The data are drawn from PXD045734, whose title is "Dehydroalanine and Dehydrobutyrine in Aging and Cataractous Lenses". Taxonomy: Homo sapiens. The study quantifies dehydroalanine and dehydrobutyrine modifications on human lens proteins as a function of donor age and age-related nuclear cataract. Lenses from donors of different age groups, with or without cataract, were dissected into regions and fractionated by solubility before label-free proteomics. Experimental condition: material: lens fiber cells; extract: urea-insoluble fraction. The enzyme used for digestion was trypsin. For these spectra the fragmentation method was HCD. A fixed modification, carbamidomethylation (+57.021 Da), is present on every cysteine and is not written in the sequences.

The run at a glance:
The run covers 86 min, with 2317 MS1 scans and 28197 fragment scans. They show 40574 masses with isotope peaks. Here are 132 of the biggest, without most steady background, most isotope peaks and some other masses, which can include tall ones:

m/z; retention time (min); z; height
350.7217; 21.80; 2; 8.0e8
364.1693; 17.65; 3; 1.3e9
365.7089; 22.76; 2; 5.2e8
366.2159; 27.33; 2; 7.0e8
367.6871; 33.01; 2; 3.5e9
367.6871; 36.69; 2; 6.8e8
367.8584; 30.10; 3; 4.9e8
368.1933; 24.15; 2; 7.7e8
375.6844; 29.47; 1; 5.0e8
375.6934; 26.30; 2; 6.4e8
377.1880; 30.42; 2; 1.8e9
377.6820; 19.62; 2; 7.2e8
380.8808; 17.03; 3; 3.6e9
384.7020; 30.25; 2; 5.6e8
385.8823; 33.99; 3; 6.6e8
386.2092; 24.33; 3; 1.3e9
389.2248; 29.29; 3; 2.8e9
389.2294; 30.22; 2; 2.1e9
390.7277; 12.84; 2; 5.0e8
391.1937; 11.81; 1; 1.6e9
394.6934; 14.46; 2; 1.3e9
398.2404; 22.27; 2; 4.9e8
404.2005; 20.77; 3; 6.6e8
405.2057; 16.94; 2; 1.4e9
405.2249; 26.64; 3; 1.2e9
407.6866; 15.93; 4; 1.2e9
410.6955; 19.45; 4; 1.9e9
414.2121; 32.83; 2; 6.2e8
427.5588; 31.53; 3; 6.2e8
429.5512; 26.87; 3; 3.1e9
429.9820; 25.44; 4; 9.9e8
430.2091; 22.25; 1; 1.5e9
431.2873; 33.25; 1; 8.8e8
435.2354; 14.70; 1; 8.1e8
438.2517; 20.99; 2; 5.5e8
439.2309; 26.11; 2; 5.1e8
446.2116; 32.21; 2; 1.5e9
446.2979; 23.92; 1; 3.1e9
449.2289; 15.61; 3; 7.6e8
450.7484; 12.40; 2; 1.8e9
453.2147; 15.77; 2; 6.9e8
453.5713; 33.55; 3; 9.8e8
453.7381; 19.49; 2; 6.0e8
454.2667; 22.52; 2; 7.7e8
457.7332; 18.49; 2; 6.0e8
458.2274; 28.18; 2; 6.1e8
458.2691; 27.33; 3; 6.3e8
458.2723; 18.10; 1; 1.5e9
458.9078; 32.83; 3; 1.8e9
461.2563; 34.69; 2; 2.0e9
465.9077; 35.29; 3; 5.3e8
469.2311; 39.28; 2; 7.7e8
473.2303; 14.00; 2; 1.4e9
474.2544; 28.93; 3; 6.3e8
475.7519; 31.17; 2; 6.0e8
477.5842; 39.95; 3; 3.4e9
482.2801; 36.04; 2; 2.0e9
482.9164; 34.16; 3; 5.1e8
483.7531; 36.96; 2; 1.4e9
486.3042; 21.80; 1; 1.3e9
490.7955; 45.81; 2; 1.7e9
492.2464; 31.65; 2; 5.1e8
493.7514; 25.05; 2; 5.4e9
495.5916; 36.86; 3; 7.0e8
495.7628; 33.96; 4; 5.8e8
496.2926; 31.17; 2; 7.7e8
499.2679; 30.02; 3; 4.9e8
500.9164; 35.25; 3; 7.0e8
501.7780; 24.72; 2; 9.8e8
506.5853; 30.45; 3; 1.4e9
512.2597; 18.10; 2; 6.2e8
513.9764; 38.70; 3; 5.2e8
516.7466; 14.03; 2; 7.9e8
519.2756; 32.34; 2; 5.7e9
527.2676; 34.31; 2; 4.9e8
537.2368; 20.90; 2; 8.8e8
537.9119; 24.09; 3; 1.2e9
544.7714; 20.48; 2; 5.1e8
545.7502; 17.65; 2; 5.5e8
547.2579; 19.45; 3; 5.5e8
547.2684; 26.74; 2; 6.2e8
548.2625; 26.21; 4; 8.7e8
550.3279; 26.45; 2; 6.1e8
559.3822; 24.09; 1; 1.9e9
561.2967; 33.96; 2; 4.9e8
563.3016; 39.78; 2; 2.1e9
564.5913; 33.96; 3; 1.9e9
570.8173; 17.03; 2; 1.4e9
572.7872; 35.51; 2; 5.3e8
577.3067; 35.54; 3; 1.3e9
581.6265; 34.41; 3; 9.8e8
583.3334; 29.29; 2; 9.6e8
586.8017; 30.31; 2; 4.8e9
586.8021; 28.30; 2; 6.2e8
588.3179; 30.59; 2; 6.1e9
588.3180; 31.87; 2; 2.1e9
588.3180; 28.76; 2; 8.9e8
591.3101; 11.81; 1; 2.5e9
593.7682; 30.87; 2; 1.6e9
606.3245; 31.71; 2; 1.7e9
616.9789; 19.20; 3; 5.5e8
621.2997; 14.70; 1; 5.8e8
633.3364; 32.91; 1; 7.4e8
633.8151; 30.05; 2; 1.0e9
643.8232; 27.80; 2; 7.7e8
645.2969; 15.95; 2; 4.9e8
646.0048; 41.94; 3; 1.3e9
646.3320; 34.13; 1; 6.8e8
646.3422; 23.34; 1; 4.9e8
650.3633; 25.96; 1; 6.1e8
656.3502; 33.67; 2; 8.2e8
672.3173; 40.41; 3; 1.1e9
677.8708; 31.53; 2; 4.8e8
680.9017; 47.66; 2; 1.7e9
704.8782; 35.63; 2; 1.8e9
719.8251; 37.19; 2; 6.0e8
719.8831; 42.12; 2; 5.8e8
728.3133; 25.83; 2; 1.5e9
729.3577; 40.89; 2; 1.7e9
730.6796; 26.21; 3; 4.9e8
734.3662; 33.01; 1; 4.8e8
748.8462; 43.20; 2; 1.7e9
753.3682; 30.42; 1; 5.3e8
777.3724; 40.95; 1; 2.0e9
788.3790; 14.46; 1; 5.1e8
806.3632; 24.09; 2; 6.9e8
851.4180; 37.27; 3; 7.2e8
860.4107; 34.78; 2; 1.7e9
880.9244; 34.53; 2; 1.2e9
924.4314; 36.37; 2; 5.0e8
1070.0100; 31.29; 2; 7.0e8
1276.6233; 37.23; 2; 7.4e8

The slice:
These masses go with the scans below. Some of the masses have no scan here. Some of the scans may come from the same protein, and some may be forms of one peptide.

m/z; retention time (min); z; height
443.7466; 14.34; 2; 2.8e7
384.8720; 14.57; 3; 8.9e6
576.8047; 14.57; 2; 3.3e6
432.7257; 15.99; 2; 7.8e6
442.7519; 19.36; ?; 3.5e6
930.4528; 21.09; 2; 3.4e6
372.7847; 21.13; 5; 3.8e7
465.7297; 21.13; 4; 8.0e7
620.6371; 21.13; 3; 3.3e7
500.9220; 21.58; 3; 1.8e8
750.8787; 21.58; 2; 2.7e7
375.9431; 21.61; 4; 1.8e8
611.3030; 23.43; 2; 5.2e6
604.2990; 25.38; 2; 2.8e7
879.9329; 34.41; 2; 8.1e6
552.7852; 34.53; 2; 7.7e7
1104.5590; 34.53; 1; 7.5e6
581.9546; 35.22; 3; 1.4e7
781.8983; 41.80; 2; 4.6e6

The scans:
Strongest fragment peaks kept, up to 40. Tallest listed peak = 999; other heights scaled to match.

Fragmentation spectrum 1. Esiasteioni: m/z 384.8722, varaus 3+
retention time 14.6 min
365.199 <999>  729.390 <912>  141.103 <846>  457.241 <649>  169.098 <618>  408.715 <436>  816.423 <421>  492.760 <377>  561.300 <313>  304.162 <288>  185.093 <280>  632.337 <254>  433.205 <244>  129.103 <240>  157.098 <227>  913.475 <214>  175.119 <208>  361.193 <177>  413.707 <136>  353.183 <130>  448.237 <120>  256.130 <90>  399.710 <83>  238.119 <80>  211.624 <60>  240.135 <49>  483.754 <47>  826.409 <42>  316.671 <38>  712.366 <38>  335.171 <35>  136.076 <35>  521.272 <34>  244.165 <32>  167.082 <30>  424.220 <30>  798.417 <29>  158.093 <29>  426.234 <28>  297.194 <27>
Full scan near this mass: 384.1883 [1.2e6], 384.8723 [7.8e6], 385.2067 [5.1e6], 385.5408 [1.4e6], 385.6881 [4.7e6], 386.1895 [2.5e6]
Match: APAPSPAKEER (prob. 0.99)
Peak identities: 141.103 a2; 157.098 internal PS-CO; 158.093 y1-NH3; 167.082 internal PS-H2O; 169.098 b2; 175.119 y1; 185.093 internal PS; 238.119 internal APS-H2O; 240.135 b3; 256.130 internal APS; 297.194 internal PAK; 304.162 y2; 316.671 y5²⁺; 353.183 internal PAPS; 361.193 y10³⁺; 365.199 y6²⁺; 399.710 y7-H2O²⁺; 408.715 y7²⁺; 424.220 b5; 426.234 internal PAKE; 433.205 y3; 448.237 y8-H2O²⁺; 457.241 y8²⁺; 483.754 y9-H2O²⁺; 492.760 y9²⁺; 521.272 b6; 561.300 y4; 632.337 y5; 712.366 y6-NH3; 729.390 y6; 798.417 y7-H2O; 816.423 y7; 913.475 y8

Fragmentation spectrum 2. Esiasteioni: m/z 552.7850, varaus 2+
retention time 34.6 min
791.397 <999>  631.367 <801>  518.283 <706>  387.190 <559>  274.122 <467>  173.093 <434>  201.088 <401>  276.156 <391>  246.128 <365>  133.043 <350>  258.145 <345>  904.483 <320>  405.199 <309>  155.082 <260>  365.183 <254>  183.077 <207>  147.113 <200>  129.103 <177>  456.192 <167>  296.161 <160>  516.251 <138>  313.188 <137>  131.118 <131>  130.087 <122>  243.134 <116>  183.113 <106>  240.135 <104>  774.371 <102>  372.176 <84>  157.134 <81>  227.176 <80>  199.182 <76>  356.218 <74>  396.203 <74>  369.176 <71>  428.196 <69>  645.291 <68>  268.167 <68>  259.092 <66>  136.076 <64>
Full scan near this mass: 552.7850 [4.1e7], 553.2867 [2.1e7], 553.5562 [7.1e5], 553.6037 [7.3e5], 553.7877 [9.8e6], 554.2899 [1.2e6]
Match: EALCLLEEK (prob. 0.99)
Peak identities: 129.103 y1-H2O; 130.087 y1-NH3; 133.043 immonium C(cam); 147.113 y1; 173.093 a2; 183.077 b2-H2O; 199.182 internal LL-CO; 201.088 b2; 227.176 internal LL; 243.134 internal LE; 246.128 internal LC-CO; 258.145 y2-H2O; 259.092 internal EE; 274.122 internal LC; 276.156 y2; 296.161 b3-H2O; 356.218 internal LLE; 372.176 internal LEE; 387.190 y3-H2O; 396.203 y6²⁺; 405.199 y3; 456.192 b4-H2O; 516.251 internal CLLE; 518.283 y4; 631.367 y5; 774.371 y6-NH3; 791.397 y6; 904.483 y7

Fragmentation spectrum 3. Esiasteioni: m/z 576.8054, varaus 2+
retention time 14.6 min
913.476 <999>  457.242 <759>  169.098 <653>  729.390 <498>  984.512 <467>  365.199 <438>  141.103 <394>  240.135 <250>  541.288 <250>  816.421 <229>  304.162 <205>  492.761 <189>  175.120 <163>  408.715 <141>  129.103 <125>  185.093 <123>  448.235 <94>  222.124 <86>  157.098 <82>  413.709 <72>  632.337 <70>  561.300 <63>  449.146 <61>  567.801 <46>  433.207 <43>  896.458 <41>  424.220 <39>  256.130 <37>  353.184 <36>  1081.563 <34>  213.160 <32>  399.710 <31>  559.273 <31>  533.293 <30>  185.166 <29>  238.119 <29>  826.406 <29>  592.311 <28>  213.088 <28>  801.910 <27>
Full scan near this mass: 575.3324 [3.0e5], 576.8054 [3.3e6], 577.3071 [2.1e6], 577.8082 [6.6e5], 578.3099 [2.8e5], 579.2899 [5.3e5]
Same neutral mass as scan 1, at another charge and at about the same time. The peaks in common include scan 1's y5, y6, y6²⁺, y7, y7²⁺, y8, y8²⁺ and y9²⁺.
Match: APAPSPAKEER (prob. 0.99)
Peak identities: 141.103 a2; 157.098 internal PS-CO; 169.098 b2; 175.120 y1; 185.093 internal PS; 222.124 b3-H2O; 238.119 internal APS-H2O; 240.135 b3; 256.130 internal APS; 304.162 y2; 353.184 internal PAPS; 365.199 y6²⁺; 399.710 y7-H2O²⁺; 408.715 y7²⁺; 424.220 b5; 433.207 y3; 448.235 y8-H2O²⁺; 457.242 y8²⁺; 492.761 y9²⁺; 541.288 y10²⁺; 561.300 y4; 567.801 precursor-H2O²⁺; 592.311 b7; 632.337 y5; 729.390 y6; 816.421 y7; 896.458 y8-NH3; 913.476 y8; 984.512 y9; 1081.563 y10

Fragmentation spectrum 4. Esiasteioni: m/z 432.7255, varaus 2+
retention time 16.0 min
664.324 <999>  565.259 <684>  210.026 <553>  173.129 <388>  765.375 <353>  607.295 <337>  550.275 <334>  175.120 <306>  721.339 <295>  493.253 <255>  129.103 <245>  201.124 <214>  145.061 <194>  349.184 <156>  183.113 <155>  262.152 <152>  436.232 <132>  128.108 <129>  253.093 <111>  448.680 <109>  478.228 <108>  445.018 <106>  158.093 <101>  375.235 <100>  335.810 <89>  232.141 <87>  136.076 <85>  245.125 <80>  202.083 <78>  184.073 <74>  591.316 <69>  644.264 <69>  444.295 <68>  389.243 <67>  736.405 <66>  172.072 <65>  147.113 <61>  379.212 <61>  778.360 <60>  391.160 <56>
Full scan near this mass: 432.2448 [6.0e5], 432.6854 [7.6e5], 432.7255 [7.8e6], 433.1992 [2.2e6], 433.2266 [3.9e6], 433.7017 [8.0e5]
Match: VTVSESSR (prob. 0.99)
Peak identities: 158.093 y1-NH3; 173.129 a2; 175.120 y1; 183.113 b2-H2O; 201.124 b2; 245.125 y2-NH3; 262.152 y2; 349.184 y3; 478.228 y4; 565.259 y5; 664.324 y6; 765.375 y7

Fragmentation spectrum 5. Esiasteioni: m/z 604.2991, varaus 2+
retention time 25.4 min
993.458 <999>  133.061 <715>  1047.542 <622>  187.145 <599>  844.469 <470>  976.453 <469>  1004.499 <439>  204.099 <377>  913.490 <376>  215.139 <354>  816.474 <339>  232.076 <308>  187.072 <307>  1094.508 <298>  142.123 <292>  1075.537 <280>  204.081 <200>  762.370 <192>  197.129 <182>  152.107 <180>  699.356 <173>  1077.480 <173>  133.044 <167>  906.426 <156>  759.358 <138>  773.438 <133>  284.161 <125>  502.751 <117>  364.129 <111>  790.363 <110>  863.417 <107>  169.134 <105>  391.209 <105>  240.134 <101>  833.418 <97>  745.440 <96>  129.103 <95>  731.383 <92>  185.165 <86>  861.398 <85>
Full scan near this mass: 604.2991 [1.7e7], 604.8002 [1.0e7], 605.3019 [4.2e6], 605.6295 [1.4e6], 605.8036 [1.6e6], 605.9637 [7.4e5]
Match: LTSFRPAACAN (prob. 0.99)
Peak identities: 133.044 immonium C(cam); 133.061 y1; 187.072 y2-NH3; 187.145 a2; 197.129 b2-H2O; 204.081 internal AC-CO; 204.099 y2; 215.139 b2; 232.076 internal AC; 240.134 internal PAA; 284.161 b3-H2O; 364.129 y3; 391.209 internal SFR; 502.751 b9²⁺; 745.440 a7; 759.358 y7; 773.438 b7; 816.474 a8; 844.469 b8; 906.426 y8; 993.458 y9; 1004.499 b9; 1047.542 a10; 1075.537 b10; 1077.480 y10-NH3; 1094.508 y10

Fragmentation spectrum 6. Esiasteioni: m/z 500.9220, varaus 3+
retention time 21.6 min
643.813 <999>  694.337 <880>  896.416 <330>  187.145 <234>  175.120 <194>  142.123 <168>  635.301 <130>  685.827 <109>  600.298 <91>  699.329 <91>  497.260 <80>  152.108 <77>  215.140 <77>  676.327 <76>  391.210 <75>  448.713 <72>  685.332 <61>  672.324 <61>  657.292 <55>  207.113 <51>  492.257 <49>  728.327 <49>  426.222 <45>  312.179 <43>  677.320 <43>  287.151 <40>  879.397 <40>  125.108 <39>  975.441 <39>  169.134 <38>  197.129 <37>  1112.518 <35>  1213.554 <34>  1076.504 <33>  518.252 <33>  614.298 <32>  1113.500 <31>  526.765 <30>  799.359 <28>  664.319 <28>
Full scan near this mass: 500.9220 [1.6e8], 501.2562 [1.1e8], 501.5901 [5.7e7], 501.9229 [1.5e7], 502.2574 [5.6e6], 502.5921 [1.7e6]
Compared with scan 5, this peptide measures about 293.16 Da heavier. The peaks in common include scan 5's b2. Moved by the same mass: scan 5's y1 to 426.222 (y3 here), y2 to 497.260 (y4 here), y3 to 657.292 (y5 here).
Match: LTSFRPAACANHR (prob. 0.99)
Peak identities: 175.120 y1; 187.145 a2; 197.129 b2-H2O; 215.140 b2; 312.179 y2; 391.210 internal SFR; 426.222 y3; 448.713 y8²⁺; 492.257 internal TSFR; 497.260 y4; 518.252 y9-NH3²⁺; 526.765 y9²⁺; 600.298 y10²⁺; 635.301 y11-NH3²⁺; 643.813 y11²⁺; 657.292 y5; 685.332 y12-H2O²⁺; 685.827 y12-NH3²⁺; 694.337 y12²⁺; 728.327 y6; 799.359 y7; 879.397 y8-NH3; 896.416 y8

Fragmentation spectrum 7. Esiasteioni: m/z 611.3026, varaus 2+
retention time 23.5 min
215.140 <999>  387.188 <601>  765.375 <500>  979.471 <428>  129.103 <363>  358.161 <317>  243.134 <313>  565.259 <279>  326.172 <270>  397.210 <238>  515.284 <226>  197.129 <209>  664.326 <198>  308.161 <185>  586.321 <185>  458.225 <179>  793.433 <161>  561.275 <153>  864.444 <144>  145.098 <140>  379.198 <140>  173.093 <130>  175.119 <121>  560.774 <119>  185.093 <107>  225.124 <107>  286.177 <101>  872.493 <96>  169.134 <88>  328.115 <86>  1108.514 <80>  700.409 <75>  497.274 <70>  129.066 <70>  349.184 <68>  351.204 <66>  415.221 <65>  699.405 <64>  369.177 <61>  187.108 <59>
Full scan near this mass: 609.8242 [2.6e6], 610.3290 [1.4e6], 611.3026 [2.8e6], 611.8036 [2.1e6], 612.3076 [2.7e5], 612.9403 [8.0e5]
Relative to scan 4, this peptide measures about 357.15 Da heavier. Shared peaks include scan 4's y1, y3, y5, y6 and y7.
Match: LEN(deam)VTVSESSR (prob. 0.99)
Peak identities: 175.119 y1; 187.108 internal VS; 215.140 a2; 225.124 b2-H2O; 243.134 b2; 349.184 y3; 358.161 b3; 415.221 internal N(deam)VTV; 565.259 y5; 664.326 y6; 765.375 y7; 864.444 y8; 979.471 y9; 1108.514 y10

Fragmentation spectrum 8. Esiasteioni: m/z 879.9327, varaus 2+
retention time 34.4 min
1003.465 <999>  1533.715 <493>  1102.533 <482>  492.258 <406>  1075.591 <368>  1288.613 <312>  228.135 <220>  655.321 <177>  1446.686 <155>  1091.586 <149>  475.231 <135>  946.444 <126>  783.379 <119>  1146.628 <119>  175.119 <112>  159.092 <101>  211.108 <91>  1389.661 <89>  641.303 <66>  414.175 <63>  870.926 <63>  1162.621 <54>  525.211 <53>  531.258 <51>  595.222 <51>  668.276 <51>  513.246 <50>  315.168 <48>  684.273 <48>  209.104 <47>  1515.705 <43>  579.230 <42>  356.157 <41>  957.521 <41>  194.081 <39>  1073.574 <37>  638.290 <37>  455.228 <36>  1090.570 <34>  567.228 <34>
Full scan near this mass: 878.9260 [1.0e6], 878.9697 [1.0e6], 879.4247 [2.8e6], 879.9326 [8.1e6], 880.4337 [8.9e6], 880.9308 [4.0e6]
Match: EWGSHAP(ox)TFQVQSIR (prob. 0.30); alternatively something else (prob. 0.70)
Peak identities: 159.092 immonium W; 175.119 y1; 579.230 b5-H2O; 668.276 b6; 870.926 precursor-H2O²⁺; 1073.574 y9-H2O; 1091.586 y9; 1162.621 y10

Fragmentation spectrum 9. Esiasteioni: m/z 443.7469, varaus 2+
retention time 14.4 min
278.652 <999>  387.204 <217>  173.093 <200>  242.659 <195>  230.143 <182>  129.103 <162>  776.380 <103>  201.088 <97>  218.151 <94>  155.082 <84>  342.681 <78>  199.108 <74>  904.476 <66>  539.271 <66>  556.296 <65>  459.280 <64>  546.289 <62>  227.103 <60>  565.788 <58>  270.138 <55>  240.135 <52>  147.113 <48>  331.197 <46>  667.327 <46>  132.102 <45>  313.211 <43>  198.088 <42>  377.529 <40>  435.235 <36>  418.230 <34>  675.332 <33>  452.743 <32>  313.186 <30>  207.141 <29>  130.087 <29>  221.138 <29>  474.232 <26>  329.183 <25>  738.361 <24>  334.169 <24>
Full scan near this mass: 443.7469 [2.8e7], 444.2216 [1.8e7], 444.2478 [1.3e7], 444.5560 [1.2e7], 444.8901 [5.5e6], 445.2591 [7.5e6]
Match: RRQDQAI (prob. 0.35); alternatively something else (prob. 0.65)
Peak identities: 132.102 y1; 270.138 b4-NH3²⁺; 278.652 b4²⁺; 313.186 y3-H2O; 313.211 b2; 331.197 y3; 334.169 b5-NH3²⁺; 342.681 b5²⁺; 435.235 precursor-NH3²⁺; 539.271 b4-NH3; 556.296 b4; 667.327 b5-NH3; 738.361 b6-NH3
Probable co-eluting peptide: AEPEKTEGAAEAK (3+, m/z 444.22): 147.113 y1; 201.088 b2; 218.151 y2; 418.230 y4; 546.289 y6; 675.332 y7; 776.380 y8; 904.476 y9

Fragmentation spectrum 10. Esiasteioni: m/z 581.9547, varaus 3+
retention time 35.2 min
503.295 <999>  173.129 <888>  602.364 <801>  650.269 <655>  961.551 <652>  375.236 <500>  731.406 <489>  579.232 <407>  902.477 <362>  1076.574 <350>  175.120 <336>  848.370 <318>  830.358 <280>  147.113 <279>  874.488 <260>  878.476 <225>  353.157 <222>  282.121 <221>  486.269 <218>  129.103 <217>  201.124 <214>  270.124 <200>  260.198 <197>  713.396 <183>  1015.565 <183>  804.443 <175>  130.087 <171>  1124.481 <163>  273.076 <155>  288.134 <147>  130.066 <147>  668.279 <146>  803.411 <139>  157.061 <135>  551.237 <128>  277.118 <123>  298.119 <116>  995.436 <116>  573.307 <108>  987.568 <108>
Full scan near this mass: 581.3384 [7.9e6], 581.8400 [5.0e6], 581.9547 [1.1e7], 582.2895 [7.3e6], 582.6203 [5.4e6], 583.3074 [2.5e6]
Match: EWGSHAPTFQ(deam)VQSIR (prob. 0.99)
Peak identities: 173.129 internal SI-CO; 175.120 y1; 201.124 internal SI; 277.118 internal FQ(deam); 282.121 internal GSH; 288.134 a2; 298.119 b2-H2O; 353.157 internal GSHA; 375.236 y3; 486.269 y4-NH3; 503.295 y4; 579.232 b5-H2O; 602.364 y5; 650.269 b6-H2O; 668.279 b6; 713.396 y6-H2O; 731.406 y6; 848.370 b8-H2O; 878.476 y7; 995.436 b9-H2O; 1076.574 y9; 1124.481 b10-H2O

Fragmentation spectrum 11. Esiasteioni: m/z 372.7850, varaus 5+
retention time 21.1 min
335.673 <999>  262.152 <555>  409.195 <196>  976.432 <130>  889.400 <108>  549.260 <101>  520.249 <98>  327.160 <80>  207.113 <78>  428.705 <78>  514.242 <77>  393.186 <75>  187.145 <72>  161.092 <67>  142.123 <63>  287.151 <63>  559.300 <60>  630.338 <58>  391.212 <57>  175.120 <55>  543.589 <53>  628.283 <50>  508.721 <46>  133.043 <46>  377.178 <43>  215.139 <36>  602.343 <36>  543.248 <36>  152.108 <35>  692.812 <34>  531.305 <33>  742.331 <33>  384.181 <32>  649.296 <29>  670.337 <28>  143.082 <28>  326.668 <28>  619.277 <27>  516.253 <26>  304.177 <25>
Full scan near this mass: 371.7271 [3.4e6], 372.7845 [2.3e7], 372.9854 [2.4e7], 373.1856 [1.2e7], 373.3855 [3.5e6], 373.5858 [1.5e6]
Relative to scan 6, the neutral mass is about 359.14 Da heavier. Shared peaks include scan 6's b2 and y1. Shifted by that mass, divided by the ion's charge: that scan's y8²⁺ to 628.283 (y11²⁺ here).
Match: LTSFRPAACAN(deam)HRDSR (prob. 0.99)
Peak identities: 133.043 immonium C(cam); 143.082 internal AA; 175.120 y1; 187.145 a2; 215.139 b2; 262.152 y2; 304.177 internal FR; 326.668 y5-H2O²⁺; 327.160 y5-NH3²⁺; 335.673 y5²⁺; 377.178 y3; 384.181 y6-H2O²⁺; 391.212 internal SFR; 393.186 y6²⁺; 409.195 internal N(deam)HR; 428.705 y7²⁺; 508.721 y8²⁺; 516.253 y4-NH3; 520.249 y13³⁺; 549.260 y14³⁺; 619.277 y11-H2O²⁺; 628.283 y11²⁺; 670.337 y5

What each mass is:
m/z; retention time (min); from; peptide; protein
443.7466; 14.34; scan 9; RRQDQAI (only a guess); TMEM114, if the peptide is right
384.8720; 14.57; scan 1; APAPSPAKEER; PALM
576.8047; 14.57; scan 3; APAPSPAKEER; PALM
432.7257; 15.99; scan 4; VTVSESSR; TMEM114
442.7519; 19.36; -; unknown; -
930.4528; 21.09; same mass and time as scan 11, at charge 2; LTSFRPAACAN(deam)HRDSR; CRYBA4
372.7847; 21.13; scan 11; LTSFRPAACAN(deam)HRDSR; CRYBA4
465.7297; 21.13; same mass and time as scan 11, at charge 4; LTSFRPAACAN(deam)HRDSR; CRYBA4
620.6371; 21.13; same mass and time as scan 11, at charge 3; LTSFRPAACAN(deam)HRDSR; CRYBA4
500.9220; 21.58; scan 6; LTSFRPAACANHR; CRYBA4
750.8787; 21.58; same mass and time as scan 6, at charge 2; LTSFRPAACANHR; CRYBA4
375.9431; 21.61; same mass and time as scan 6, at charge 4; LTSFRPAACANHR; CRYBA4
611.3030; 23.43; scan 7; LEN(deam)VTVSESSR; TMEM114
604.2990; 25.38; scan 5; LTSFRPAACAN; CRYBA4
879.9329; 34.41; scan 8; EWGSHAP(ox)TFQVQSIR (only a guess); CRYBA4, if the peptide is right
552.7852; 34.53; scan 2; EALCLLEEK; TMEM114
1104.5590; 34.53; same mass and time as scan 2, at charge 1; EALCLLEEK; TMEM114
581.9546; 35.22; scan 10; EWGSHAPTFQ(deam)VQSIR; CRYBA4
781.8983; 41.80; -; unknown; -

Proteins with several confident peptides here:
- Scans 2, 4 and 7: 3 peptides of Transmembrane protein 114 (TMEM114, B3SHH9). These scans cover residues 87-97 and 167-175 of its 223 residues. Scan 9 may belong here too.
- Scans 5, 6, 10 and 11: 4 peptides of Beta-crystallin A4 (CRYBA4, P53673). These scans cover residues 91-106 and 178-192 of its 196 residues. Scan 8 may belong here too.